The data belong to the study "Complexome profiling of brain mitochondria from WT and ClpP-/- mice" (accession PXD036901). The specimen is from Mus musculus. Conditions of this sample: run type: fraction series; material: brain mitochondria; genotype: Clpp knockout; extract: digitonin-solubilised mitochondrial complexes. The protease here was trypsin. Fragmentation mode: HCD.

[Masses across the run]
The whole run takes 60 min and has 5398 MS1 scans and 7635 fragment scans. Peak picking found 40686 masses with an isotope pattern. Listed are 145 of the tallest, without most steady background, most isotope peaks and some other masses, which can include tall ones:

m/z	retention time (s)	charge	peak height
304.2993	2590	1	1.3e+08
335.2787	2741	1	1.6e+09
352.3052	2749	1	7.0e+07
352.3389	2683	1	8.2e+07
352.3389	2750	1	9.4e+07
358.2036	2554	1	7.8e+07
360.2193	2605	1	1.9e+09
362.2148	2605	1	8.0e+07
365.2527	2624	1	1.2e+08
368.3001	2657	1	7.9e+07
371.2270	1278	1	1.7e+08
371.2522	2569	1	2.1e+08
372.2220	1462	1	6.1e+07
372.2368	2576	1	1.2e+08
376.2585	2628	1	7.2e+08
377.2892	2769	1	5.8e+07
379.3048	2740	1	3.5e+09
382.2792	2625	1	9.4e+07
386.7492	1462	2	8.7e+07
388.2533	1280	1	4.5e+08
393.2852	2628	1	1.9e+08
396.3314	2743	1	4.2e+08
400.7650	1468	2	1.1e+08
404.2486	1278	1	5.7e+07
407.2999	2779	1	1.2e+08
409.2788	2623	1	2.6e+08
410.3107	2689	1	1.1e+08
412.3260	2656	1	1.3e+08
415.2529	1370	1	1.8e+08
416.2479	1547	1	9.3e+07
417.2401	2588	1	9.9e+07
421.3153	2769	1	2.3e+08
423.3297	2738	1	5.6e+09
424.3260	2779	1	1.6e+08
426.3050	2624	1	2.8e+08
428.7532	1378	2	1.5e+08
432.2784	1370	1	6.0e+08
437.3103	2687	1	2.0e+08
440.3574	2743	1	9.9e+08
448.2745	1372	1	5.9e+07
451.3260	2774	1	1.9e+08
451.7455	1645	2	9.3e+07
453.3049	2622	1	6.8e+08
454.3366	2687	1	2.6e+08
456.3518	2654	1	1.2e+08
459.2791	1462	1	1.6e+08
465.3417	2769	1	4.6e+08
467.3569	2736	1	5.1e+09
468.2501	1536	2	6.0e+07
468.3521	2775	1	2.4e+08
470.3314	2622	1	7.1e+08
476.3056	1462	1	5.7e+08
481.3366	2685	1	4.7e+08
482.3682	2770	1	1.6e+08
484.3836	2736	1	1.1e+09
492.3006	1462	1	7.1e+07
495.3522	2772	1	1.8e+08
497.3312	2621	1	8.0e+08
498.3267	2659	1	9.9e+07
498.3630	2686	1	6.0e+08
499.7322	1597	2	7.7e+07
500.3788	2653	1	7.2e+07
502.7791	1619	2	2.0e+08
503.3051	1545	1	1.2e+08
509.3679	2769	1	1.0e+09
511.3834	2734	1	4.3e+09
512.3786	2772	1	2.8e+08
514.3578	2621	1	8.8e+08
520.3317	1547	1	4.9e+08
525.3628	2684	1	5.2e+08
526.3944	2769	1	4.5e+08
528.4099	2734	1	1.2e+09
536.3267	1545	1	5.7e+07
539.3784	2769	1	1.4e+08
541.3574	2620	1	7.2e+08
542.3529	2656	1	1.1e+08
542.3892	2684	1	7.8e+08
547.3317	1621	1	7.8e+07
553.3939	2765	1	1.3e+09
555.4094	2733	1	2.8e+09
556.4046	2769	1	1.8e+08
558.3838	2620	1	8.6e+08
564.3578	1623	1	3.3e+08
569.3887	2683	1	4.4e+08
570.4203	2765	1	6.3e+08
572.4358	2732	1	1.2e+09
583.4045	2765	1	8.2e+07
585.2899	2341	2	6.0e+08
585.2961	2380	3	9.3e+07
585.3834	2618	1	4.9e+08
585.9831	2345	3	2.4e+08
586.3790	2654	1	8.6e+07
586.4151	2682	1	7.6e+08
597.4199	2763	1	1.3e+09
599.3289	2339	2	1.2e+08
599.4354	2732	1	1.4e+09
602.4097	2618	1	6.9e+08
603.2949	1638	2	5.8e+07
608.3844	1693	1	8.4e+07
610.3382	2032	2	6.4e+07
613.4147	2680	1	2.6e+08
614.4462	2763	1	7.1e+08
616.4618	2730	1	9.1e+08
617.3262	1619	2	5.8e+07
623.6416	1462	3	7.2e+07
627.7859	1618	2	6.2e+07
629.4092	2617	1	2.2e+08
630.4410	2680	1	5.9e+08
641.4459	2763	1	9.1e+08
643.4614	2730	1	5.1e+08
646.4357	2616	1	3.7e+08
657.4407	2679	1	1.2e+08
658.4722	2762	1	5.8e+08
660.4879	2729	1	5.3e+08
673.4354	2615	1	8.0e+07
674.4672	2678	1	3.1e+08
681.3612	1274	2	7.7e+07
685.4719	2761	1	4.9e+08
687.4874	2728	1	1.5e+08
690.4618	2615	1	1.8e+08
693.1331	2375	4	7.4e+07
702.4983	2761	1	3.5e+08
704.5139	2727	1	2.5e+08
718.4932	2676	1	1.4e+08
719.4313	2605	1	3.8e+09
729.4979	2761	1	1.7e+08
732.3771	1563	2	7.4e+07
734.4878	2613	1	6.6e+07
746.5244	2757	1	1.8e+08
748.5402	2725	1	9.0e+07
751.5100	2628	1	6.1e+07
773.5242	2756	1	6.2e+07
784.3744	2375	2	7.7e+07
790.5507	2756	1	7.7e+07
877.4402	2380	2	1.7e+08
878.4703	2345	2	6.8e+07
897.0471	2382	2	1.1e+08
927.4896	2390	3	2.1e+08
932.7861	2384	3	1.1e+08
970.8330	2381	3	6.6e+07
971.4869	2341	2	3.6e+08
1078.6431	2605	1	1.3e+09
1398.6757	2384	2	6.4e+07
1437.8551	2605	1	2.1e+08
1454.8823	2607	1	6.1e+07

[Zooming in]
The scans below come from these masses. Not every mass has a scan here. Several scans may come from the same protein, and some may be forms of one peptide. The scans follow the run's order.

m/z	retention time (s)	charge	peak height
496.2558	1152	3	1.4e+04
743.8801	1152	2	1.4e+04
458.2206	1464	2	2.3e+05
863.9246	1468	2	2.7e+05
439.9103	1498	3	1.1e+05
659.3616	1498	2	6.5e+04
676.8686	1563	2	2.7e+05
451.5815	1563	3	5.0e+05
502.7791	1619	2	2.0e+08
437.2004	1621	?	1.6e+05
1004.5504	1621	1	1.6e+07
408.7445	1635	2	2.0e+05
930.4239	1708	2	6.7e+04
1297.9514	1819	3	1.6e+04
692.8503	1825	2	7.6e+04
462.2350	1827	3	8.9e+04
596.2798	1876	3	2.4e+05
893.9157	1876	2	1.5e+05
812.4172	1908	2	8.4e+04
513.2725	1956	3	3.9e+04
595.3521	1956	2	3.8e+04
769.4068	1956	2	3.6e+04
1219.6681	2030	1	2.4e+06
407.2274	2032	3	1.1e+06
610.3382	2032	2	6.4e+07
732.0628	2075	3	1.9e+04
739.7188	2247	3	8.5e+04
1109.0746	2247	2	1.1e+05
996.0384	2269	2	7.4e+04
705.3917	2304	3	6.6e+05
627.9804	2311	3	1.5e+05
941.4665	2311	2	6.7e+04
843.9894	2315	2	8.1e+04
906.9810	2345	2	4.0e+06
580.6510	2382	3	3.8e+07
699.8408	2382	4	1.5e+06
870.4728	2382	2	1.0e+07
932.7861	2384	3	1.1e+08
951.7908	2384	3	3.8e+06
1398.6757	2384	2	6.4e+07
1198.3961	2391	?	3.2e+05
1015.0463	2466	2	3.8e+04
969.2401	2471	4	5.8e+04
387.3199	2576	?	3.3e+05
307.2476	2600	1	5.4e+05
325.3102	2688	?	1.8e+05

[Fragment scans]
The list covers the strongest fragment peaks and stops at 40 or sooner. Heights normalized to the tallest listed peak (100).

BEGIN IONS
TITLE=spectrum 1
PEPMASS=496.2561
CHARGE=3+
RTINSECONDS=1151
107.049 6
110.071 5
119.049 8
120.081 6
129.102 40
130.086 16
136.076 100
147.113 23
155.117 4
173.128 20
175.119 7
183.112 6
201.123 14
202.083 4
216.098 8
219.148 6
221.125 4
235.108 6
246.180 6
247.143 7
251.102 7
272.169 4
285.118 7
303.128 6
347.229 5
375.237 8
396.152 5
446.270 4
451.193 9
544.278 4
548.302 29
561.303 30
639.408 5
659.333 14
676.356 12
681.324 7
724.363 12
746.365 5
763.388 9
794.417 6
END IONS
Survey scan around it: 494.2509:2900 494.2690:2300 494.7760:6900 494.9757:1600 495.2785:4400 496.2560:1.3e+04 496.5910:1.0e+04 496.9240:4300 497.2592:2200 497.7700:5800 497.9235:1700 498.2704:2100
Peak assignments: 147.113 y1 +K | 246.180 y2 +V | 347.229 y3 +T | 548.302 y5 +SN | 676.356 y6 +Q | 763.388 y7 +S | 375.237 b3 +KFV | 446.270 b4 +A | 561.303 b5 +D | 724.363 b6 +Y | 129.102 y1-18 | 130.086 y1-17 | 659.333 y6-17 | 746.365 y7-17 | 544.278 b5-17 | 173.128 internal TV-28 | 183.112 internal TV-18 | 201.123 internal TV | 202.083 internal SN | 216.098 internal SQ | 219.148 internal FV-28 | 247.143 internal FV | 251.102 internal YS | 285.118 internal SQS-18 | 303.128 internal SQS | 120.081 imm(F) | 136.076 imm(Y)
Putative peptide: KFVADYSQSNTVK
Est. probability: 99%
From: Solute carrier family 25 member 44 (Slc25a44, Q8BGF9)

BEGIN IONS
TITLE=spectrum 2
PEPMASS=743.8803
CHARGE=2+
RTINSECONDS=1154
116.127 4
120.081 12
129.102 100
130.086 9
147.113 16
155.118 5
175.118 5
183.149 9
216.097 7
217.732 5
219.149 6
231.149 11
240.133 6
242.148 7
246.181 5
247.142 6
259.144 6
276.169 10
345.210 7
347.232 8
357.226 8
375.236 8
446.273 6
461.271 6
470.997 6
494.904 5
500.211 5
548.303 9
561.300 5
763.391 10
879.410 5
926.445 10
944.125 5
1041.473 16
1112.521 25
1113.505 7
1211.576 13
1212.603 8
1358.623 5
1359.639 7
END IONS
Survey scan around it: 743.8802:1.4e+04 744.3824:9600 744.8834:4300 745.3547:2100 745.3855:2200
Same neutral mass as scan 1, in a different charge state and at about the same time. Recurring here: scan 1's b3, b4, b5, y1, y2, y3, y5 and y7.
Peak assignments: 147.113 y1 +K | 246.181 y2 +V | 347.232 y3 +T | 461.271 y4 +N | 548.303 y5 +S | 763.391 y7 +SQ | 926.445 y8 +Y | 1041.473 y9 +D | 1112.521 y10 +A | 1211.576 y11 +V | 276.169 b2 +KF | 375.236 b3 +V | 446.273 b4 +A | 561.300 b5 +D | 129.102 y1-18 | 130.086 y1-17 | 259.144 b2-17 | 357.226 b3-18 | 216.097 internal SQ | 219.149 internal FV-28 | 247.142 internal FV | 120.081 imm(F)
Putative peptide: KFVADYSQSNTVK
Est. probability: 99%
From: Solute carrier family 25 member 44 (Slc25a44, Q8BGF9)

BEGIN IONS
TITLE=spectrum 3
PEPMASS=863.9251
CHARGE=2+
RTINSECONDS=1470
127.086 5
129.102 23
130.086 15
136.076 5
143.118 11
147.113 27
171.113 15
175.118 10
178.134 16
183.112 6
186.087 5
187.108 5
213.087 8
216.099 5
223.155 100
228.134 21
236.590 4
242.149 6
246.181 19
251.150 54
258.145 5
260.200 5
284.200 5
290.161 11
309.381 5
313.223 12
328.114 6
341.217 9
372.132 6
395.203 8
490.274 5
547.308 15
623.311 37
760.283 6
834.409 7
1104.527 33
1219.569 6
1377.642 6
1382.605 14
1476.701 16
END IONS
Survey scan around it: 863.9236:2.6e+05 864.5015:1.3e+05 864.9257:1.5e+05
Peak assignments: 147.113 y1 +K | 246.181 y2 +V | 547.308 y5 +SDV | 1104.527 y10 | 1219.569 y11 +D | 1476.701 y14 +GSI | 251.150 b2 +HI | 395.203 b4 +GS | 623.311 b6 +ID | 834.409 b8 +PN | 1382.605 b13 | 129.102 y1-18 | 130.086 y1-17 | 290.161 b3-18 | 490.274 b5-18 | 223.155 a2 | 143.118 internal IG-28 | 171.113 internal IG | 187.108 internal SV | 213.087 internal DP | 258.145 internal IGS | 372.132 internal PNC(+57.02)
Putative peptide: HIGSIDPNC(+57.02)SVSDVVK
Est. probability: 99%
From: [Pyruvate dehydrogenase (acetyl-transferring)] kinase isozyme 2, mitochondrial (Pdk2, Q9JK42)

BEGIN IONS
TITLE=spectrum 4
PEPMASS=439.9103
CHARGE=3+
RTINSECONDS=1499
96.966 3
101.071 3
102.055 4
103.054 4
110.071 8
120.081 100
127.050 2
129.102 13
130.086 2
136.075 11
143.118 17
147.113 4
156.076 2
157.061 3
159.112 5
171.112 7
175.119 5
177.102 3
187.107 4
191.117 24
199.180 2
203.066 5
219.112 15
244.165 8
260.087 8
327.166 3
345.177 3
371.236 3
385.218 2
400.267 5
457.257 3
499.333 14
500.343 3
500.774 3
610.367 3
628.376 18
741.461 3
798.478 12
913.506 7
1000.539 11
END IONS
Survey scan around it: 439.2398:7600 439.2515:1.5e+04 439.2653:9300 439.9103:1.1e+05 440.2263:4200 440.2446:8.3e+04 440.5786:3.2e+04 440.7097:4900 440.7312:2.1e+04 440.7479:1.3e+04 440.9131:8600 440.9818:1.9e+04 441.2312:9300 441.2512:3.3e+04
Peak assignments: 147.113 y1 +K | 244.165 y2 +P | 400.267 y3 +R | 499.333 y4 +V | 628.376 y5 +E | 741.461 y6 +L | 371.236 y6^2 | 798.478 y7 +G | 913.506 y8 +D | 457.257 y8^2 | 1000.539 y9 +S | 500.774 y9^2 | 219.112 b2 +FA | 129.102 y1-18 | 130.086 y1-17 | 610.367 y5-18 | 191.117 a2 | 143.118 internal AV-28 | 159.112 internal VS-28 | 171.112 internal AV | 187.107 internal VS | 203.066 internal SD | 260.087 internal SDG | 385.218 internal EVR | 102.055 imm(E) | 120.081 imm(F)
Putative peptide: FAVSDGLEVRPK
Est. probability: 99%
From: Solute carrier family 25 member 32 (Slc25a32, Q8BMG8)

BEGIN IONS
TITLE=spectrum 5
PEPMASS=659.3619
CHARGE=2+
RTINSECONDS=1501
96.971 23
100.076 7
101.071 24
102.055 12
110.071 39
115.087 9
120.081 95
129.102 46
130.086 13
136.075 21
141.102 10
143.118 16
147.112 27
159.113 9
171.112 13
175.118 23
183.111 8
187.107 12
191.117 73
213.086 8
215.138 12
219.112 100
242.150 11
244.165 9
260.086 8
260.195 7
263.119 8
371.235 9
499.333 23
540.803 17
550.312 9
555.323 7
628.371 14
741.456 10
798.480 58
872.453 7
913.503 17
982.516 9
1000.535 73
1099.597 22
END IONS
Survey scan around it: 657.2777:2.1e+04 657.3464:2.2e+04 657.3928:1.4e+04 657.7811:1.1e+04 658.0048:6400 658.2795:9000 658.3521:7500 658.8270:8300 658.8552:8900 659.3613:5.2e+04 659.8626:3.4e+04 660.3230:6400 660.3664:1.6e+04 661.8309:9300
Same neutral mass as scan 4, in a different charge state and at about the same time. Recurring here: that scan's y2, y4, y5, y6, y6^2, y7, y8 and y9.
Peak assignments: 147.112 y1 +K | 244.165 y2 +P | 499.333 y4 +VR | 628.371 y5 +E | 741.456 y6 +L | 371.235 y6^2 | 798.480 y7 +G | 913.503 y8 +D | 1000.535 y9 +S | 1099.597 y10 +V | 550.312 y10^2 | 219.112 b2 +FA | 129.102 y1-18 | 130.086 y1-17 | 982.516 y9-18 | 191.117 a2 | 143.118 internal AV-28 | 159.113 internal VS-28 | 171.112 internal AV | 187.107 internal VS | 260.086 internal SDG | 102.055 imm(E) | 120.081 imm(F)
Putative peptide: FAVSDGLEVRPK
Est. probability: 99%
From: Solute carrier family 25 member 32 (Slc25a32, Q8BMG8)

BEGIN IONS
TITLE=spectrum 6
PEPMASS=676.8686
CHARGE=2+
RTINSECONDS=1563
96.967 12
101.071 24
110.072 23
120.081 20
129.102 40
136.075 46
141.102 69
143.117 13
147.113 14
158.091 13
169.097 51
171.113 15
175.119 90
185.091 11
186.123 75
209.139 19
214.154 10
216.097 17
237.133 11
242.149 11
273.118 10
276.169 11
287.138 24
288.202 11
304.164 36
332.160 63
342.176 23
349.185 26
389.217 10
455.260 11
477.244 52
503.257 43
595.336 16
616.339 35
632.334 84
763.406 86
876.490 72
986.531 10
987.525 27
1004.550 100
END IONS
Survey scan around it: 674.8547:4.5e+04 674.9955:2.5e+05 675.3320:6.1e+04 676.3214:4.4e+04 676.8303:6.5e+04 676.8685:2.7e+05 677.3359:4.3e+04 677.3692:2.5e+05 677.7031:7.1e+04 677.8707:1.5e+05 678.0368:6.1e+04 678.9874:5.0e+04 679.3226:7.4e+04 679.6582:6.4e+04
Peak assignments: 175.119 y1 +R | 389.217 y3 +VD | 503.257 y5 +GG | 616.339 y6 +L | 763.406 y7 +F | 876.490 y8 +I | 1004.550 y9 +Q | 595.336 y10^2 +K(+57.02) | 349.185 b2 +YK(+57.02) | 477.244 b3 +Q | 158.091 y1-17 | 273.118 y2-17 | 986.531 y9-18 | 987.525 y9-17 | 332.160 b2-17 | 143.117 internal LG-28 | 171.113 internal LG | 214.154 internal QI-28 | 242.149 internal QI | 101.071 imm(Q) | 120.081 imm(F) | 136.075 imm(Y)
Putative peptide: YK(+57.02)QIFLGGVDR
Est. probability: 50%
Close rivals: (+57.02)-YKQIFLGGVDR, probability 25%
From: ADP/ATP translocase 1 (Slc25a4, P48962), if the peptide is right

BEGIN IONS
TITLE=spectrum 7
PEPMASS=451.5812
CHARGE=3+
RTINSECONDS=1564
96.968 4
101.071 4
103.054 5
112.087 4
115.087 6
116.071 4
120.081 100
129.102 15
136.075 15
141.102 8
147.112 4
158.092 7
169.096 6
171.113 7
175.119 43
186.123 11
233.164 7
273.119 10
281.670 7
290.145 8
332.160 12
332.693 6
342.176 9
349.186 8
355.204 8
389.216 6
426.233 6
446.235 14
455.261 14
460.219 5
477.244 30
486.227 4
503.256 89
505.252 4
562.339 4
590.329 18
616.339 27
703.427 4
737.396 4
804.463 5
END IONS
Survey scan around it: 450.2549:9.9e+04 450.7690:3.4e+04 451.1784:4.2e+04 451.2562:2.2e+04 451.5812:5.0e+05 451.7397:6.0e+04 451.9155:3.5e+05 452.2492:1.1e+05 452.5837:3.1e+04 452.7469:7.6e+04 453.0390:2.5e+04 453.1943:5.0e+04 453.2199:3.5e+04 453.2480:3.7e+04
Peak assignments: 175.119 y1 +R | 290.145 y2 +D | 389.216 y3 +V | 446.235 y4 +G | 503.256 y5 +G | 616.339 y6 +L | 349.186 b2 +(+57.02)-YK | 477.244 b3 +Q | 590.329 b4 +I | 737.396 b5 +F | 158.092 y1-17 | 273.119 y2-17 | 486.227 y5-17 | 332.160 b2-17 | 460.219 b3-17 | 171.113 internal LG | 101.071 imm(Q) | 112.087 imm(R-17) | 120.081 imm(F) | 136.075 imm(Y)
Putative peptide: (+57.02)-YKQIFLGGVDR
Est. probability: 60%
Close rivals: YK(+57.02)QIFLGGVDR, probability 10%
From: ADP/ATP translocase 1 (Slc25a4, P48962), if the peptide is right

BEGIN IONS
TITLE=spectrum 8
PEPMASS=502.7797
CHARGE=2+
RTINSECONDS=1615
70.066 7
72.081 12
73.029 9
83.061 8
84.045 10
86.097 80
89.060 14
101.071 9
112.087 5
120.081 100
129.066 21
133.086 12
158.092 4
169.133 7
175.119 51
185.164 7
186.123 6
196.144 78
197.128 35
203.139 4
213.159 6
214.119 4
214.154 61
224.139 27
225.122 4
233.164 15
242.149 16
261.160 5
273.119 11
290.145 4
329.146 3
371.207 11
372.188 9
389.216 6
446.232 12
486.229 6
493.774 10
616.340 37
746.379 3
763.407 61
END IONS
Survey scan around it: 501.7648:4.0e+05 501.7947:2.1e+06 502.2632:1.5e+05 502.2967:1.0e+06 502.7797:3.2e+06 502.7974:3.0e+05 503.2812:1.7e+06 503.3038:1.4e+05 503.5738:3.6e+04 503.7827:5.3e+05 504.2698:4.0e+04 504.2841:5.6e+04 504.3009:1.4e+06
Peak assignments: 175.119 y1 +R | 290.145 y2 +D | 446.232 y4 +GV | 763.407 y7 +FLG | 242.149 b2 +QI | 389.216 b3 +F | 616.340 b6 +LGG | 158.092 y1-17 | 273.119 y2-17 | 486.229 y5-17 | 746.379 y7-17 | 224.139 b2-18 | 225.122 b2-17 | 371.207 b3-18 | 372.188 b3-17 | 101.071 a1 | 214.154 a2 | 493.774 p-18^2 | 214.119 internal GGV | 233.164 internal IF-28 | 261.160 internal IF | 329.146 internal GGVD | 72.081 imm(V) | 84.045 imm(Q-17) | 86.097 imm(L/I) | 112.087 imm(R-17) | 120.081 imm(F)
Putative peptide: QIFLGGVDR
Est. probability: 99%
From: ADP/ATP translocase 1 (Slc25a4, P48962)

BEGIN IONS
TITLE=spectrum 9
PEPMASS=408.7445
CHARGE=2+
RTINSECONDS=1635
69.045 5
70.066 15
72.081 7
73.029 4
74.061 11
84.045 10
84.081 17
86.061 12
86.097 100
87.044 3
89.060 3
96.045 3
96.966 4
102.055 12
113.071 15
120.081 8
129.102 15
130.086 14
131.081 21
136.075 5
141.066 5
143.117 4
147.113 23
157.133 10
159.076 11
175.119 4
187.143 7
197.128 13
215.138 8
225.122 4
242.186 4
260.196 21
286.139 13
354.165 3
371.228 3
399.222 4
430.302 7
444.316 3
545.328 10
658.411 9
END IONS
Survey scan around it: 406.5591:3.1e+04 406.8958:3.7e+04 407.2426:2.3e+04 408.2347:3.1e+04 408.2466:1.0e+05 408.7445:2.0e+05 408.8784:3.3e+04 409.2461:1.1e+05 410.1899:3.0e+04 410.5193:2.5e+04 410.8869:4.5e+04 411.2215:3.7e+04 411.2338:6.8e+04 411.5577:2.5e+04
Peak assignments: 147.113 y1 +K | 260.196 y2 +L | 430.302 y4 +GI | 545.328 y5 +D | 658.411 y6 +L | 159.076 b2 +GT | 129.102 y1-18 | 130.086 y1-17 | 242.186 y2-18 | 371.228 y7-18^2 | 141.066 b2-18 | 131.081 a2 | 187.143 internal TL-28 | 197.128 internal TL-18 | 215.138 internal TL | 286.139 internal LDG | 399.222 internal LDGI | 74.061 imm(T) | 84.081 imm(K-17) | 86.097 imm(L/I)
Putative peptide: GTLDGILK
Est. probability: 99%
From: Brain mitochondrial carrier protein 1 (Slc25a14, Q9Z2B2)

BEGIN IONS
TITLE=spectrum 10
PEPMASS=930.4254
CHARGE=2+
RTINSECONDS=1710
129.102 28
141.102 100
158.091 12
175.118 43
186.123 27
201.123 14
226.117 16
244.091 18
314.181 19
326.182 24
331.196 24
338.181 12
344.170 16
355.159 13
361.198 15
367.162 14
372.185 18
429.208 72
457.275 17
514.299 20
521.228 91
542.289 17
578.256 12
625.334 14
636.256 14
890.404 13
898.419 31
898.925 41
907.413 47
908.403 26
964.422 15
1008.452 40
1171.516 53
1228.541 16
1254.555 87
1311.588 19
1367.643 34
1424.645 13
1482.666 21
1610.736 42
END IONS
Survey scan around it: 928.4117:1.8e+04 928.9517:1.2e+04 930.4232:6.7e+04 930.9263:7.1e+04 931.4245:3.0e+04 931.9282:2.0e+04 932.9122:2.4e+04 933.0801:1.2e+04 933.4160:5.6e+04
Peak assignments: 175.118 y1 +R | 361.198 y2 +W | 521.228 y3 +C(+57.02) | 636.256 y4 +D | 907.413 y7 +GTL | 1008.452 y8 +T | 1171.516 y9 +Y | 186.123 b1 +(+57.02)-K | 314.181 b3 +GA | 429.208 b4 +D | 542.289 b5 +I | 158.091 y1-17 | 344.170 y2-17 | 1254.555 y10-64 | 1367.643 y11-64 | 1482.666 y12-64 | 226.117 b2-17 | 514.299 a5 | 898.419 p-64^2 | 244.091 internal GAD | 898.925 p-64^2+i
Putative peptide: (+57.02)-KGADIM(+15.99)YTGTLDC(+57.02)WR
Est. probability: 60%
Close rivals: K(+57.02)GADIM(+15.99)YTGTLDC(+57.02)WR, probability 10%
From: ADP/ATP translocase 1 (Slc25a4, P48962), if the peptide is right

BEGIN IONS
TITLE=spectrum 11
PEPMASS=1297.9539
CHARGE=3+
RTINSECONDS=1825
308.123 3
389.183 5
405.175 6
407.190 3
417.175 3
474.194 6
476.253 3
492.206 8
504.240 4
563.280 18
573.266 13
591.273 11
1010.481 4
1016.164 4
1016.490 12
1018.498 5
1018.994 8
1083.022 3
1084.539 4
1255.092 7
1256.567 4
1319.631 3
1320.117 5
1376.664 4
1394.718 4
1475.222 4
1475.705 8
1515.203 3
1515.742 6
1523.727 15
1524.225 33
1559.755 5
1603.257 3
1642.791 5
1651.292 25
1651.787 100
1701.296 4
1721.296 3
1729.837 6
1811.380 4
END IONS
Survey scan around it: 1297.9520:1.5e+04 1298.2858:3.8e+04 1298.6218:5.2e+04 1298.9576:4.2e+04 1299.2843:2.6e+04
Peak assignments: 1084.539 y10 | 1394.718 y13 +GPR | 1018.498 y20^2 | 1083.022 y21^2 +E | 1255.092 y25^2 | 1319.631 y26^2 +E | 1475.222 y29^2 +PTL | 1651.292 y33^2 | 492.206 b5 | 591.273 b6 +V | 1515.203 y30-17^2 | 1642.791 y33-17^2 | 417.175 b4-18 | 474.194 b5-18 | 573.266 b6-18 | 563.280 a6 | 308.123 internal SYG | 405.175 internal PSYG | 407.190 internal SYGV | 1018.994 y20^2+i
Putative peptide: SPSYGVPSAPPTLEGSAEEPFPGGGEGPRPGPSSEQLNR
Est. probability: 90%
From: Mitochondrial outer membrane protein SLC25A46 (Slc25a46, Q9CQS4)

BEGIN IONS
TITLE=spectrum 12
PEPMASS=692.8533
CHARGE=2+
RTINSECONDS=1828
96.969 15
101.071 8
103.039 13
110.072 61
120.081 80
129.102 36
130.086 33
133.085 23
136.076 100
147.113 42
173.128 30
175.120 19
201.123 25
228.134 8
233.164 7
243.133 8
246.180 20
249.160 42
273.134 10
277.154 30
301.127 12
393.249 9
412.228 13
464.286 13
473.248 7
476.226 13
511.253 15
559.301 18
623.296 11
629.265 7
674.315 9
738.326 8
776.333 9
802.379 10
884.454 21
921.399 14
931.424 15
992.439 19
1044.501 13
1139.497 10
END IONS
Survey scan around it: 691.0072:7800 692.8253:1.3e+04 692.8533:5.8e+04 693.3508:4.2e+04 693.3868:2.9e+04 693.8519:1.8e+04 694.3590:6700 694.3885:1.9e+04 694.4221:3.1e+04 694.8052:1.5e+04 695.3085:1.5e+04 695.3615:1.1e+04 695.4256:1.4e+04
Peak assignments: 147.113 y1 +K | 246.180 y2 +V | 393.249 y3 +F | 464.286 y4 +A | 884.454 y8 | 511.253 y9^2 +H | 201.123 b2 +SL | 921.399 b8 | 992.439 b9 +A | 1139.497 b10 +F | 129.102 y1-18 | 130.086 y1-17 | 173.128 a2 | 249.160 internal LY-28 | 273.134 internal YH-28 | 277.154 internal LY | 301.127 internal YH | 110.072 imm(H) | 120.081 imm(F) | 136.076 imm(Y)
Putative peptide: SLYHGTFDAFVK
Est. probability: 90%
From: Solute carrier family 25 member 44 (Slc25a44, Q8BGF9)

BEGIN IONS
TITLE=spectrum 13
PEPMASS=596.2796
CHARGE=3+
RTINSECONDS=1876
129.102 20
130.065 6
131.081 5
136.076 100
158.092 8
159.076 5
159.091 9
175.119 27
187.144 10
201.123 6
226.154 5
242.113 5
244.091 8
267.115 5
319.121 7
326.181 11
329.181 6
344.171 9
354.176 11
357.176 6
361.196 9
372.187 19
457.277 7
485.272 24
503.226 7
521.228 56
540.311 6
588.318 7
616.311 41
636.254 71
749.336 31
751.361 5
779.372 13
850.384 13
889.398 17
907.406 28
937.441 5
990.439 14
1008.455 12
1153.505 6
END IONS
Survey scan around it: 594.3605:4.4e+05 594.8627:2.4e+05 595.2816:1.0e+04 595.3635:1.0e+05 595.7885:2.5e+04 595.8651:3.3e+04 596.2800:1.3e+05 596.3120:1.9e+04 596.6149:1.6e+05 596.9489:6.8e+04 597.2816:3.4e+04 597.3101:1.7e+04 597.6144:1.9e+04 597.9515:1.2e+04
Peak assignments: 175.119 y1 +R | 361.196 y2 +W | 521.228 y3 +C(+57.02) | 636.254 y4 +D | 749.336 y5 +L | 850.384 y6 +T | 907.406 y7 +G | 1008.455 y8 +T | 372.187 b4 | 485.272 b5 +I | 616.311 b6 +M | 779.372 b7 +Y | 937.441 b9 +TG | 158.092 y1-17 | 344.171 y2-17 | 889.398 y7-18 | 990.439 y8-18 | 1153.505 y9-18 | 354.176 b4-18 | 457.277 a5 | 588.318 a6 | 131.081 internal TG-28 | 159.076 internal TG | 244.091 internal GAD | 357.176 internal GADI | 136.076 imm(Y) | 159.091 imm(W)
Putative peptide: KGADIMYTGTLDC(+57.02)WR
Est. probability: 99%
From: ADP/ATP translocase 1 (Slc25a4, P48962)

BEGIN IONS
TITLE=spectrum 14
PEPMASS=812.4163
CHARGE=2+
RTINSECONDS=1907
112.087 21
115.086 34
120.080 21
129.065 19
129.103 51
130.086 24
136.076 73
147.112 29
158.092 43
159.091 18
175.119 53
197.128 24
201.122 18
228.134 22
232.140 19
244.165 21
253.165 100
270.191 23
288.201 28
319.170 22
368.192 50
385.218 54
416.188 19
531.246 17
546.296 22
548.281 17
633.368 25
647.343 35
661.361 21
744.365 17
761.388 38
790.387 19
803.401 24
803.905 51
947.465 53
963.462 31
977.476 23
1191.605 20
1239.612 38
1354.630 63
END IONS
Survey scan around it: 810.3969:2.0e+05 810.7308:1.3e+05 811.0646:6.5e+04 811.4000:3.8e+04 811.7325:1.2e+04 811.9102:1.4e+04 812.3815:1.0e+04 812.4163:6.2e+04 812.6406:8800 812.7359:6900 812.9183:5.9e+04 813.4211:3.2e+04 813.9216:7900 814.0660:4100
Peak assignments: none made
Putative peptide: unidentified

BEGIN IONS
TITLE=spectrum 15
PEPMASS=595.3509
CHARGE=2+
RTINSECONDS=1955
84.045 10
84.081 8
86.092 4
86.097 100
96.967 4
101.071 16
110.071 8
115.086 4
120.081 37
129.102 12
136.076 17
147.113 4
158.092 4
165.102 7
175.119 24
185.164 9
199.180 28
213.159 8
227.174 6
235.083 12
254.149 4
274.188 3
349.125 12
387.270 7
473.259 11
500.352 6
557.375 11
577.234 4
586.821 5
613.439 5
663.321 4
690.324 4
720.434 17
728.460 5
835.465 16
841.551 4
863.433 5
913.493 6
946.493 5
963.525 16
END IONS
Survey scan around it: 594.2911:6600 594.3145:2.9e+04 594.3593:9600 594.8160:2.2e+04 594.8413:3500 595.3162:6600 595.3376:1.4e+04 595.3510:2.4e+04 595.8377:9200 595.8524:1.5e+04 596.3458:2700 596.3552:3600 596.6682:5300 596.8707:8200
Peak assignments: 175.119 y1 +R | 274.188 y2 +V | 387.270 y3 +I | 500.352 y4 +L | 557.375 y5 +G | 720.434 y6 +Y | 835.465 y7 +D | 963.525 y8 +Q | 227.174 b2 +LL | 158.092 y1-17 | 946.493 y8-17 | 473.259 y8-18^2 | 199.180 a2 | 185.164 internal IV-28 | 213.159 internal IV | 84.045 imm(Q-17) | 86.097 imm(L/I) | 101.071 imm(Q) | 136.076 imm(Y)
Putative peptide: LLQDYGLIVR
Est. probability: 99%
From: Exonuclease 3'-5' domain-containing protein 2 (Exd2, Q8VEG4)

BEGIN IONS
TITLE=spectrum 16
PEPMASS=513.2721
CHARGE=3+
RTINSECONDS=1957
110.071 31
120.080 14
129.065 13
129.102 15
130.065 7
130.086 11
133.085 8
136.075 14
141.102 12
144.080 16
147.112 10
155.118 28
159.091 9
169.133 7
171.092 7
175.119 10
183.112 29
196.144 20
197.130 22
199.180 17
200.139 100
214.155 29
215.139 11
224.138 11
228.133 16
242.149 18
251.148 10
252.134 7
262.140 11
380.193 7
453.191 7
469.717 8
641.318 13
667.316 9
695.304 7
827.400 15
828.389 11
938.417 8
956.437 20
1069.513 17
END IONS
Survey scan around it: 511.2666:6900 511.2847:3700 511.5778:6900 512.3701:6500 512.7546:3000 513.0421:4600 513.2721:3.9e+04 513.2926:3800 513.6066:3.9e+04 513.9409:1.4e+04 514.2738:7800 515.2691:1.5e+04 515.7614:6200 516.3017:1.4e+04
Peak assignments: 147.112 y1 +K | 262.140 y2 +D | 641.318 y5 +EHL | 827.400 y6 +W | 956.437 y7 +E | 1069.513 y8 +I | 228.133 b2 +NI | 129.102 y1-18 | 130.086 y1-17 | 938.417 y7-18 | 469.717 y7-18^2 | 200.139 a2 | 214.155 internal IQ-28 | 242.149 internal IQ | 251.148 internal HL | 380.193 internal EHL | 110.071 imm(H) | 159.091 imm(W)
Putative peptide: NIQIIEWEHLDK
Est. probability: 99%
From: Solute carrier family 25 member 44 (Slc25a44, Q8BGF9)

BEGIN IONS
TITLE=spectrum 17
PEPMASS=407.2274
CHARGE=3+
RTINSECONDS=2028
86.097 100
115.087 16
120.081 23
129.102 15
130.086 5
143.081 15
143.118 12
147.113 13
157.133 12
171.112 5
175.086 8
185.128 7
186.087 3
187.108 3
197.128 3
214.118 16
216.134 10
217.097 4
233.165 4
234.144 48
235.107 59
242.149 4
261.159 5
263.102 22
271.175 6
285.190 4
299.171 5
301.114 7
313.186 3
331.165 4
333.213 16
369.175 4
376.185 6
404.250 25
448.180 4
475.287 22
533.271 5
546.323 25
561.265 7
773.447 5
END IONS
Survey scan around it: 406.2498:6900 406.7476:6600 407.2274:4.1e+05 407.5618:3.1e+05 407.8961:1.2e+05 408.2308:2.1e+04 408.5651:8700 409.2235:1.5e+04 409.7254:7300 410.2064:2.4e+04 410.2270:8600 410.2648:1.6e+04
Peak assignments: 147.113 y1 +K | 234.144 y2 +S | 333.213 y3 +V | 404.250 y4 +A | 475.287 y5 +A | 546.323 y6 +A | 773.447 y9 +GGI | 263.102 b2 +DF | 376.185 b3 +L | 561.265 b6 +AGG | 129.102 y1-18 | 130.086 y1-17 | 216.134 y2-18 | 235.107 a2 | 533.271 a6 | 115.087 internal AA-28 | 143.081 internal AA | 143.118 internal GI-28 | 157.133 internal LA-28 | 171.112 internal GI | 185.128 internal LA | 186.087 internal AGG | 187.108 internal VS | 214.118 internal AAA | 233.165 internal FL-28 | 242.149 internal LAG | 261.159 internal FL | 299.171 internal LAGG | 313.186 internal GIAA | 86.097 imm(L/I) | 120.081 imm(F)
Putative peptide: DFLAGGIAAAVSK
Est. probability: 99%
From: ADP/ATP translocase 1 (Slc25a4, P48962)

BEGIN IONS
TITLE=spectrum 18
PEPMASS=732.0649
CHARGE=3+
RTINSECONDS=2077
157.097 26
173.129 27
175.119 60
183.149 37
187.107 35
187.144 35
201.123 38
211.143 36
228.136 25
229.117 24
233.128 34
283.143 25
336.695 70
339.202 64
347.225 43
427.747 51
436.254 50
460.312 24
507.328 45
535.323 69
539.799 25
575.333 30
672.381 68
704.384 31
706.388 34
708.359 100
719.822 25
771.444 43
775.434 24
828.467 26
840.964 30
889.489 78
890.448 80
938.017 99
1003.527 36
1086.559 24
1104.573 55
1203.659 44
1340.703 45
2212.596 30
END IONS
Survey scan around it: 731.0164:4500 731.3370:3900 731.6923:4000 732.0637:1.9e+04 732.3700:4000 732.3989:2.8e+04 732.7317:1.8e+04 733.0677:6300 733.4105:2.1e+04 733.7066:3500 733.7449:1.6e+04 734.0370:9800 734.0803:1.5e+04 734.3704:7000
Peak assignments: 347.225 y3 +TVK | 460.312 y4 +L | 575.333 y5 +D | 704.384 y6 +E | 890.448 y8 +GE | 1003.527 y9 +L | 1104.573 y10 +T | 1203.659 y11 +V | 1340.703 y12 +H | 840.964 y15^2 +IQV | 889.489 y16^2 +P | 938.017 y17^2 +P | 157.097 b2 +GV | 1086.559 y10-18 | 672.381 b13-18^2 | 173.129 internal VT-28 | 183.149 internal PI-28 | 201.123 internal VT | 211.143 internal PI | 228.136 internal QV | 229.117 internal DL | 339.202 internal PIQ | 436.254 internal PPIQ | 535.323 internal PPIQV
Putative peptide: GVYPPIQVHVTLGEEDLTVK
Est. probability: 99%
From: [Pyruvate dehydrogenase (acetyl-transferring)] kinase isozyme 1, mitochondrial (Pdk1, Q8BFP9)

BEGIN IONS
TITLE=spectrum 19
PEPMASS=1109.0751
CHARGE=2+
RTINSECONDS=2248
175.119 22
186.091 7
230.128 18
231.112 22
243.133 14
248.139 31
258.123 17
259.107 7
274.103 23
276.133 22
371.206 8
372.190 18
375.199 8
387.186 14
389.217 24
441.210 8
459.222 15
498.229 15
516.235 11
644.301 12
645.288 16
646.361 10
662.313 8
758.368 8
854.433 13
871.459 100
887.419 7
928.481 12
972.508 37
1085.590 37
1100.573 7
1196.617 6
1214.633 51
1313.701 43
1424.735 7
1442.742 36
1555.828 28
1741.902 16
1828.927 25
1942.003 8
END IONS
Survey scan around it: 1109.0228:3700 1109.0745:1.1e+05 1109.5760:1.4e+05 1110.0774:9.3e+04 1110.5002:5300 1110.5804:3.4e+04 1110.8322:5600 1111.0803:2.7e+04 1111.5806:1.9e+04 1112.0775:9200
Peak assignments: 175.119 y1 +R | 375.199 y3 +AE | 871.459 y8 | 972.508 y9 +T | 1085.590 y10 +L | 1214.633 y11 +E | 1313.701 y12 +V | 1442.742 y13 +E | 1555.828 y14 +L | 1741.902 y16 +GE | 1828.927 y17 +S | 1942.003 y18 +L | 276.133 b2 +QF | 389.217 b3 +L | 662.313 b6 +SGE | 854.433 y8-17 | 1196.617 y11-18 | 1424.735 y13-18 | 258.123 b2-18 | 259.107 b2-17 | 371.206 b3-18 | 372.190 b3-17 | 459.222 b4-17 | 644.301 b6-18 | 645.288 b6-17 | 758.368 b7-17 | 887.419 b8-17 | 248.139 a2 | 243.133 internal EL | 274.103 internal SGE | 387.186 internal LSGE
Putative peptide: QFLSGELEVELTPQGTLAER
Est. probability: 99%
From: Succinyl-CoA:3-ketoacid coenzyme A transferase 1, mitochondrial (Oxct1, Q9D0K2)

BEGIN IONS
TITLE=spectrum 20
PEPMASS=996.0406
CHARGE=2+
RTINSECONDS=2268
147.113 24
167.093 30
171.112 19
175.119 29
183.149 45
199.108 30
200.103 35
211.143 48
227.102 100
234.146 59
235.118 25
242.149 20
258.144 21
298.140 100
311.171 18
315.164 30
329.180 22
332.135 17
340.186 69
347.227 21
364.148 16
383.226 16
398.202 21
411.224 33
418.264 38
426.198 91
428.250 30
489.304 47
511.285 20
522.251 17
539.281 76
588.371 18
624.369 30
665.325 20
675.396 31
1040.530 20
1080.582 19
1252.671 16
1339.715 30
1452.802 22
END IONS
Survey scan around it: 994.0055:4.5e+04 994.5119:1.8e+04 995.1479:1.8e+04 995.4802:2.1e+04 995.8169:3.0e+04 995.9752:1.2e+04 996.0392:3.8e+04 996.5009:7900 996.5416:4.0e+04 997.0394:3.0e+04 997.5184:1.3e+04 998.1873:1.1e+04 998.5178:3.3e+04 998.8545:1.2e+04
Peak assignments: 147.113 y1 +K | 234.146 y2 +S | 347.227 y3 +L | 418.264 y4 +A | 489.304 y5 +A | 588.371 y6 +V | 675.396 y7 +S | 1080.582 y10 +EYI | 1252.671 y12 +TA | 1339.715 y13 +S | 1452.802 y14 +L | 211.143 b2 +LP | 340.186 b3 +E | 411.224 b4 +A | 539.281 b5 +Q | 1040.530 b10 | 522.251 b5-17 | 183.149 a2 | 383.226 a4 | 511.285 a5 | 171.112 internal VA | 199.108 internal PE-28 | 200.103 internal AQ | 227.102 internal PE | 242.149 internal QL | 258.144 internal SVA | 298.140 internal PEA | 311.171 internal QLS-18 | 329.180 internal QLS | 364.148 internal AEY | 426.198 internal PEAQ
Putative peptide: LPEAQLSTAEYISVAALSK
Est. probability: 99%
From: Solute carrier family 25 member 32 (Slc25a32, Q8BMG8)

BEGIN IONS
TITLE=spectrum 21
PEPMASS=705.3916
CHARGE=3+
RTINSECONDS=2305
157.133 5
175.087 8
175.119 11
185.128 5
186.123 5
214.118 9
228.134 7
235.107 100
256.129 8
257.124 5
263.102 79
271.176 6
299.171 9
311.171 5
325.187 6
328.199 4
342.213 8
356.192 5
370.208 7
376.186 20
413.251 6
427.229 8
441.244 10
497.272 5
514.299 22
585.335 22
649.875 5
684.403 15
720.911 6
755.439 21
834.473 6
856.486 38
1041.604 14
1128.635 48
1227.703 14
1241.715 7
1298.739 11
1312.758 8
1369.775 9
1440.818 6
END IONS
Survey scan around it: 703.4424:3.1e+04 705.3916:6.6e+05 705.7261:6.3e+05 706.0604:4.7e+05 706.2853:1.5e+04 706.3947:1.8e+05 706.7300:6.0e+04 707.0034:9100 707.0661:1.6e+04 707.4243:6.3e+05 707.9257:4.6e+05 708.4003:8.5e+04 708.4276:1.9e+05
Peak assignments: none made
Putative peptide: not identified

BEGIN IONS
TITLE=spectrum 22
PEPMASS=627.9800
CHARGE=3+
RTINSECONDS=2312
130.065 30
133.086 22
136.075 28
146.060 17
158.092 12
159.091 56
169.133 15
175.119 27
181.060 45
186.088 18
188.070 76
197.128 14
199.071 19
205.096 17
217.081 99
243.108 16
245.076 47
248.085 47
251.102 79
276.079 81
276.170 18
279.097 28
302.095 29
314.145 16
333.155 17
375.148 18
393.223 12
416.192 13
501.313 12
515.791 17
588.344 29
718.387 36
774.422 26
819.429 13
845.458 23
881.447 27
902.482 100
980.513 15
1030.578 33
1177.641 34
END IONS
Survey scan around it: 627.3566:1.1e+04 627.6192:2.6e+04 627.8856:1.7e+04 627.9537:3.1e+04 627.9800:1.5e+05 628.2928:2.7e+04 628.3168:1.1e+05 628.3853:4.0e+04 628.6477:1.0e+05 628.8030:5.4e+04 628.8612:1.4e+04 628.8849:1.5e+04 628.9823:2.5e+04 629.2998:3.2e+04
Peak assignments: 175.119 y1 +R | 501.313 y4 +NVL | 588.344 y5 +S | 774.422 y6 +W | 845.458 y7 +A | 902.482 y8 +G | 1030.578 y9 +K | 515.791 y9^2 | 1177.641 y10 +F | 819.429 y15^2 | 245.076 b2 +DE | 302.095 b3 +G | 158.092 y1-17 | 217.081 a2 | 186.088 internal AN | 243.108 internal GAN | 276.170 internal FK | 314.145 internal GANA | 333.155 internal NAF | 159.091 imm(W)
Putative peptide: DEGANAFFKGAWSNVLR
Est. probability: 99%
From: ADP/ATP translocase 1 (Slc25a4, P48962)

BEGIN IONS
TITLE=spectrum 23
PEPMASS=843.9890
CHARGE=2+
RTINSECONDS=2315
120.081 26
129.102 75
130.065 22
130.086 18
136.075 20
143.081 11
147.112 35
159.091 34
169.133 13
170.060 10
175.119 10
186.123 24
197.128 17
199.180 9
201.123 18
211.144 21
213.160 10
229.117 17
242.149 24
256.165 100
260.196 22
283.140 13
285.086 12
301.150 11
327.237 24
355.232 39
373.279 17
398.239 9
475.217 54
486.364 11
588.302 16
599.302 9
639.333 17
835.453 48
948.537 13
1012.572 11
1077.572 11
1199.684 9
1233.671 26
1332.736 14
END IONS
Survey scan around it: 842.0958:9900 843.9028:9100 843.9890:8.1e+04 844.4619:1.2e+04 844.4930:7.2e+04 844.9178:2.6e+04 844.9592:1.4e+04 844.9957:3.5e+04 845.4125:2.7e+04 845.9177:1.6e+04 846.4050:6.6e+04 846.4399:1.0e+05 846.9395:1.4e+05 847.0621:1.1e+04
Peak assignments: 147.112 y1 +K | 639.333 y5 | 835.453 y7 +PV | 948.537 y8 +L | 1077.572 y9 +E | 1233.671 y11 +GV | 1332.736 y12 +V | 143.081 b2 +AA | 256.165 b3 +I | 355.232 b4 +V | 129.102 y1-18 | 130.086 y1-17 | 327.237 a4 | 475.217 internal PVYD | 588.302 internal PVYDI | 136.075 imm(Y)
Putative peptide: AAIVVGVELPVYDITK
Est. probability: 98%
From: Brain mitochondrial carrier protein 1 (Slc25a14, Q9Z2B2) (or a close relative)

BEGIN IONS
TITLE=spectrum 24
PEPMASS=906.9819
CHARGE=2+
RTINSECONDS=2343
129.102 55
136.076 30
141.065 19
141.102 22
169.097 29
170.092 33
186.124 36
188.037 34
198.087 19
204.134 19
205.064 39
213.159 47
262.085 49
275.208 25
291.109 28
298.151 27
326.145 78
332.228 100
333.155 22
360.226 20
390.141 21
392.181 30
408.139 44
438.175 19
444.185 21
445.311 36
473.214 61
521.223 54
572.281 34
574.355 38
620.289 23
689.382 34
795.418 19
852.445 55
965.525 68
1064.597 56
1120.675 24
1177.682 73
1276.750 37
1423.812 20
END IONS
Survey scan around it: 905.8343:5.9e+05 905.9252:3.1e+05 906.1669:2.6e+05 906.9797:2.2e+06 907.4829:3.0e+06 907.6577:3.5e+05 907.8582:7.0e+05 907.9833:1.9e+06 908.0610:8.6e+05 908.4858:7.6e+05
Peak assignments: 204.134 y1 +K(+57.02) | 332.228 y2 +K | 445.311 y3 +I | 574.355 y4 +E | 689.382 y5 +D | 852.445 y6 +Y | 965.525 y7 +L | 1064.597 y8 +V | 1177.682 y9 +L | 1276.750 y10 +V | 1423.812 y11 +F | 205.064 b2 +GM(+15.99) | 262.085 b3 +G | 390.141 b5 +GA | 186.124 y1-18 | 141.065 b2-64 | 198.087 b3-64 | 326.145 b5-64 | 473.214 b6-64 | 572.281 b7-64 | 213.159 internal VL | 333.155 internal GGAF | 360.226 internal FVL | 392.181 internal LYD | 408.139 internal YDE | 521.223 internal LYDE | 136.076 imm(Y)
Putative peptide: GM(+15.99)GGAFVLVLYDEIKK(+57.02)
Est. probability: 45%
Close rivals: GM(+15.99)GGAFVLVLYDEIK(+57.02)K, probability 30%
From: ADP/ATP translocase 1 (Slc25a4, P48962) (or a close relative), if the peptide is right

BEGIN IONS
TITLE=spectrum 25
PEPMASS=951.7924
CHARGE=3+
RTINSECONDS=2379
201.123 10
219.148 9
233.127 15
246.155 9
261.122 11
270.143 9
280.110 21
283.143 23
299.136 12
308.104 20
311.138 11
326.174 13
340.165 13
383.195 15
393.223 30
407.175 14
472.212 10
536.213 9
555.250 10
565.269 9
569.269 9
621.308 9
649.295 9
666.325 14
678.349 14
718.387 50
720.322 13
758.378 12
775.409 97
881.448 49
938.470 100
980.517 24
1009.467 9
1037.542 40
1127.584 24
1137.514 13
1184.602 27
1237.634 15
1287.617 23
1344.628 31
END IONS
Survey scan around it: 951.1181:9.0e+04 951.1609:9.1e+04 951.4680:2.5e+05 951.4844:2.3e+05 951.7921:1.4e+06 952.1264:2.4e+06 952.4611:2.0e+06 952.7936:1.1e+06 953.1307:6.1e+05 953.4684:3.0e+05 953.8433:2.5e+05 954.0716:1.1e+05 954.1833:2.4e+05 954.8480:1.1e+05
Peak assignments: 246.155 y2 +AR | 393.223 y3 +F | 565.269 y4 +D(+57.02) | 283.143 y4^2 | 678.349 y5 +L | 775.409 y6 +P | 938.470 y7 +Y | 1037.542 y8 +V | 1184.602 y9 +F | 1344.628 y10 +C(+57.02) | 311.138 b2 +YF | 666.325 b6 | 1009.467 b11 | 1137.514 b13 +AG | 758.378 y6-17 | 536.213 b5-17 | 649.295 b6-17 | 720.322 b7-17 | 201.123 internal SL | 233.127 internal YP-28 | 261.122 internal YP | 280.110 internal C(+57.02)F-28 | 308.104 internal C(+57.02)F | 407.175 internal C(+57.02)FV
Putative peptide: YFAGNLASGGAAGATSLC(+57.02)FVYPLD(+57.02)FAR
Est. probability: 90%
From: ADP/ATP translocase 1 (Slc25a4, P48962) (or a close relative)

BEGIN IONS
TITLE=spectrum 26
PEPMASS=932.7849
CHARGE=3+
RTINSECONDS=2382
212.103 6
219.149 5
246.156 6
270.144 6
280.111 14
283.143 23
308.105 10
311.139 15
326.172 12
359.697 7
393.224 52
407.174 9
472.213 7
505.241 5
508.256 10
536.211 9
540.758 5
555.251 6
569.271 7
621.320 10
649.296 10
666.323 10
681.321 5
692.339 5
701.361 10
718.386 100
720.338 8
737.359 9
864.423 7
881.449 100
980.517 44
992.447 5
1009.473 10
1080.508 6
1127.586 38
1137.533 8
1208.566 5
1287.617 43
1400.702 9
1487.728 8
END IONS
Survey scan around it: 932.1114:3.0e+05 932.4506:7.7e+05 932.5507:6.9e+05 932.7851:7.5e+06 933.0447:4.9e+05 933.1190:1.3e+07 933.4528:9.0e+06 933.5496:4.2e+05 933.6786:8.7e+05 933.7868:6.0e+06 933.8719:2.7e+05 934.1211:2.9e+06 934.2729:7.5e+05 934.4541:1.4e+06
Compared with scan 25, the neutral mass is about 57.02 Da lighter. Shared peaks include scan 25's b2, b6, b11, b13, y2 and y3. Moved by the same mass: that scan's y6 to 718.386, y7 to 881.449, y8 to 980.517, y9 to 1127.586, y10 to 1287.617.
Peak assignments: 246.156 y2 +AR | 393.224 y3 +F | 718.386 y6 +PLD | 359.697 y6^2 | 881.449 y7 +Y | 980.517 y8 +V | 1127.586 y9 +F | 1287.617 y10 +C(+57.02) | 1400.702 y11 +L | 1487.728 y12 +S | 311.139 b2 +YF | 666.323 b6 | 737.359 b7 +A | 1009.473 b11 | 1080.508 b12 +A | 1137.533 b13 +G | 1208.566 b14 +A | 701.361 y6-17 | 864.423 y7-17 | 692.339 y11-17^2 | 536.211 b5-17 | 649.296 b6-17 | 720.338 b7-17 | 992.447 b11-17 | 283.143 a2 | 280.111 internal C(+57.02)F-28 | 308.105 internal C(+57.02)F | 326.172 internal PLD | 407.174 internal C(+57.02)FV
Putative peptide: YFAGNLASGGAAGATSLC(+57.02)FVYPLDFAR
Est. probability: 99%
From: ADP/ATP translocase 1 (Slc25a4, P48962) (or a close relative)

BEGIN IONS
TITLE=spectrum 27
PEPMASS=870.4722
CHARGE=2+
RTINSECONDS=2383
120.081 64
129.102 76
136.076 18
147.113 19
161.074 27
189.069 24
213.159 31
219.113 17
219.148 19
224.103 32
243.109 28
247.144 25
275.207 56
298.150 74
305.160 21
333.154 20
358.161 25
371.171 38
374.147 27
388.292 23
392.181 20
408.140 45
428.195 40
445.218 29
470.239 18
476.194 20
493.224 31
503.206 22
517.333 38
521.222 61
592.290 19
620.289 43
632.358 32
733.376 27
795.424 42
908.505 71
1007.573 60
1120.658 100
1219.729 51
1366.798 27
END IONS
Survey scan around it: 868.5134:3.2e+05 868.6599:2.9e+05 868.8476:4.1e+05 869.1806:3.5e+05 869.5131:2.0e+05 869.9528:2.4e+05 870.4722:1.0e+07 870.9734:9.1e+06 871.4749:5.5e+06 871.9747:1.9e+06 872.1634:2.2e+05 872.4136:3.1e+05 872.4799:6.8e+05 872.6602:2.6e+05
Peak assignments: 147.113 y1 +K | 275.207 y2 +K | 388.292 y3 +I | 517.333 y4 +E | 632.358 y5 +D | 795.424 y6 +Y | 908.505 y7 +L | 1007.573 y8 +V | 1120.658 y9 +L | 1219.729 y10 +V | 1366.798 y11 +F | 189.069 b2 +GM | 374.147 b5 +GGA | 521.222 b6 +F | 620.289 b7 +V | 733.376 b8 +L | 129.102 y1-18 | 503.206 b6-18 | 161.074 a2 | 493.224 a6 | 592.290 a7 | 213.159 internal VL | 219.113 internal AF | 219.148 internal FV-28 | 247.144 internal FV | 333.154 internal GGAF | 358.161 internal DEI | 392.181 internal LYD | 408.140 internal YDE | 120.081 imm(F) | 136.076 imm(Y)
Putative peptide: GMGGAFVLVLYDEIKK
Est. probability: 99%
From: ADP/ATP translocase 1 (Slc25a4, P48962) (or a close relative)

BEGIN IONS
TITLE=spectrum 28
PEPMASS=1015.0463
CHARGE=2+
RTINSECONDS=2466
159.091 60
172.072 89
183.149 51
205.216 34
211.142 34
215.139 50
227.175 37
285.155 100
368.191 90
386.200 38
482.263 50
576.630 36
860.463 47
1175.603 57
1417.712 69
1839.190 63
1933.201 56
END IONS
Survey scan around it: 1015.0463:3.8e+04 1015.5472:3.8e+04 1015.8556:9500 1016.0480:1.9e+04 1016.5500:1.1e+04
Peak assignments: 860.463 y8 | 1175.603 y10 +WE | 1417.712 y12 +EL | 172.072 b2 +NG | 285.155 b3 +L | 386.200 b4 +T | 368.191 b4-18 | 482.263 b5-17 | 215.139 internal LT | 227.175 internal LI | 159.091 imm(W)
Putative peptide: NGLTLIELWEGLTVDDIK
Est. probability: 90%
From: Succinyl-CoA:3-ketoacid coenzyme A transferase 1, mitochondrial (Oxct1, Q9D0K2)

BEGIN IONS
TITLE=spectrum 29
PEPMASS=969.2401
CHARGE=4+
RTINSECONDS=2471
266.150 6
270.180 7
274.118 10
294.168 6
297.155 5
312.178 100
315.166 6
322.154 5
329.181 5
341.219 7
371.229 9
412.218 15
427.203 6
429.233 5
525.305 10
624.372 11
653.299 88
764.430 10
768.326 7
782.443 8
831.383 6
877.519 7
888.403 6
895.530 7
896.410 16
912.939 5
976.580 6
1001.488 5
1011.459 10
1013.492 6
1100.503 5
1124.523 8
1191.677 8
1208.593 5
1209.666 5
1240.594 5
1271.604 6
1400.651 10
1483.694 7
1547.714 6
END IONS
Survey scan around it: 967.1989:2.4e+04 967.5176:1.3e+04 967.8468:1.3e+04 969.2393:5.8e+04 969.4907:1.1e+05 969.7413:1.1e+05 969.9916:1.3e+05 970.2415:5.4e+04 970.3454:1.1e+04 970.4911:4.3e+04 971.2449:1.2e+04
Peak assignments: 312.178 y2 +HR | 427.203 y3 +D | 653.299 y5 +PE | 768.326 y6 +D | 896.410 y7 +K | 1011.459 y8 +D | 1124.523 y9 +L | 1271.604 y10 +F | 1400.651 y11 +E | 888.403 y14^2 +DIM(+15.99) | 1001.488 y16^2 +LL | 270.180 b3 +VLG | 371.229 b4 +T | 782.443 b8 | 895.530 b9 +L | 1209.666 b12 +VQS | 294.168 y2-18 | 1100.503 y18-17^2 | 764.430 b8-18 | 877.519 b9-18 | 976.580 b10-18 | 1191.677 b12-18 | 274.118 internal SW | 297.155 internal SVQ-18 | 315.166 internal SVQ | 329.181 internal QSL | 341.219 internal VQL | 412.218 internal PSVQ | 429.233 internal SLLD | 525.305 internal PSVQL | 624.372 internal PSVQLV
Putative peptide: VLGTPSVQLVQSWYVQSLLDIM(+15.99)EFLDKDPEDHR
Est. probability: 99%
From: [Pyruvate dehydrogenase (acetyl-transferring)] kinase isozyme 2, mitochondrial (Pdk2, Q9JK42)

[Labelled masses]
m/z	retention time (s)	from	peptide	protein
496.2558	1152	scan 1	KFVADYSQSNTVK	Slc25a44
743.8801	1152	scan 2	KFVADYSQSNTVK	Slc25a44
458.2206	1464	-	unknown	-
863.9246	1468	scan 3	HIGSIDPNC(+57.02)SVSDVVK	Pdk2
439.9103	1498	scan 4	FAVSDGLEVRPK	Slc25a32
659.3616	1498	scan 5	FAVSDGLEVRPK	Slc25a32
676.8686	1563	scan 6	YK(+57.02)QIFLGGVDR (uncertain)	Slc25a4, if the peptide is right
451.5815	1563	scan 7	(+57.02)-YKQIFLGGVDR (uncertain)	Slc25a4, if the peptide is right
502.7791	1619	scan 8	QIFLGGVDR	Slc25a4
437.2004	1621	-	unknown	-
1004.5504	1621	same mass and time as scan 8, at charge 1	QIFLGGVDR	Slc25a4
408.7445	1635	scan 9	GTLDGILK	Slc25a14
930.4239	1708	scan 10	(+57.02)-KGADIM(+15.99)YTGTLDC(+57.02)WR (uncertain)	Slc25a4, if the peptide is right
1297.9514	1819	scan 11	SPSYGVPSAPPTLEGSAEEPFPGGGEGPRPGPSSEQLNR	Slc25a46
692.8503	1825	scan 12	SLYHGTFDAFVK	Slc25a44
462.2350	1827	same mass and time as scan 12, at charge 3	SLYHGTFDAFVK	Slc25a44
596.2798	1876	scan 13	KGADIMYTGTLDC(+57.02)WR	Slc25a4
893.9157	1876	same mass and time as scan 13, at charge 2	KGADIMYTGTLDC(+57.02)WR	Slc25a4
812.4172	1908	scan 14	unknown	-
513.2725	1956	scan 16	NIQIIEWEHLDK	Slc25a44
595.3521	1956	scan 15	LLQDYGLIVR	Exd2
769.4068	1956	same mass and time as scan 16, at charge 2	NIQIIEWEHLDK	Slc25a44
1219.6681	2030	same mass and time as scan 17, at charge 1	DFLAGGIAAAVSK	Slc25a4
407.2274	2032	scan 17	DFLAGGIAAAVSK	Slc25a4
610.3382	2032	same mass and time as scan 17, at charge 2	DFLAGGIAAAVSK	Slc25a4
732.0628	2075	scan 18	GVYPPIQVHVTLGEEDLTVK	Pdk1
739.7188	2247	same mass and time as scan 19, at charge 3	QFLSGELEVELTPQGTLAER	Oxct1
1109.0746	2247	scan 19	QFLSGELEVELTPQGTLAER	Oxct1
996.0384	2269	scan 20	LPEAQLSTAEYISVAALSK	Slc25a32
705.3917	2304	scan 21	unknown	-
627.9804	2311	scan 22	DEGANAFFKGAWSNVLR	Slc25a4
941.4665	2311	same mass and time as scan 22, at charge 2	DEGANAFFKGAWSNVLR	Slc25a4
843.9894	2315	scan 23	AAIVVGVELPVYDITK	Slc25a14 (or a close relative)
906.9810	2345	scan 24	GM(+15.99)GGAFVLVLYDEIKK(+57.02) (only a guess)	Slc25a4 (or a close relative), if the peptide is right
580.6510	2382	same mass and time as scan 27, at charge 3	GMGGAFVLVLYDEIKK	Slc25a4 (or a close relative)
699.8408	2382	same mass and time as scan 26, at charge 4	YFAGNLASGGAAGATSLC(+57.02)FVYPLDFAR	Slc25a4 (or a close relative)
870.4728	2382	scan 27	GMGGAFVLVLYDEIKK	Slc25a4 (or a close relative)
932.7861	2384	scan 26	YFAGNLASGGAAGATSLC(+57.02)FVYPLDFAR	Slc25a4 (or a close relative)
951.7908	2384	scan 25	YFAGNLASGGAAGATSLC(+57.02)FVYPLD(+57.02)FAR	Slc25a4 (or a close relative)
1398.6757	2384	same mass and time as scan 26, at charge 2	YFAGNLASGGAAGATSLC(+57.02)FVYPLDFAR	Slc25a4 (or a close relative)
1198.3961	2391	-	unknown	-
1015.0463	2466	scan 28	NGLTLIELWEGLTVDDIK	Oxct1
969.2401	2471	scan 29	VLGTPSVQLVQSWYVQSLLDIM(+15.99)EFLDKDPEDHR	Pdk2
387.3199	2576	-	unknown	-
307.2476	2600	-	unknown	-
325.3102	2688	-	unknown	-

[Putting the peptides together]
- Scans 1, 2, 12 and 16: 3 peptides of Solute carrier family 25 member 44 (Slc25a44, Q8BGF9). These scans cover residues 6-17, 52-63 and 99-111 of its 314 residues.
- Scans 3 and 29: 2 peptides of [Pyruvate dehydrogenase (acetyl-transferring)] kinase isozyme 2, mitochondrial (Pdk2, Q9JK42). These scans cover residues 75-107 and 187-202 of its 407 residues.
- Scans 4, 5 and 20: 2 peptides of Solute carrier family 25 member 32 (Slc25a32, Q8BMG8). These scans cover residues 50-61 and 217-235 of its 316 residues.
- Scans 8, 13, 17, 22, 25, 26 and 27: 6 peptides of ADP/ATP translocase 1 (Slc25a4, P48962). These scans cover residues 11-23, 97-105, 112-138, 245-259 and 264-296 of its 298 residues. 2 of the peptides could also come from a close relative. Scans 6, 7, 10 and 24 may belong here too.
- Scans 9 and 23: 2 peptides of Brain mitochondrial carrier protein 1 (Slc25a14, Q9Z2B2). These scans cover residues 207-222 and 278-285 of its 325 residues. 1 of the peptides could also come from a close relative.
- Scans 19 and 28: 2 peptides of Succinyl-CoA:3-ketoacid coenzyme A transferase 1, mitochondrial (Oxct1, Q9D0K2). These scans cover residues 125-144 and 482-499 of its 520 residues.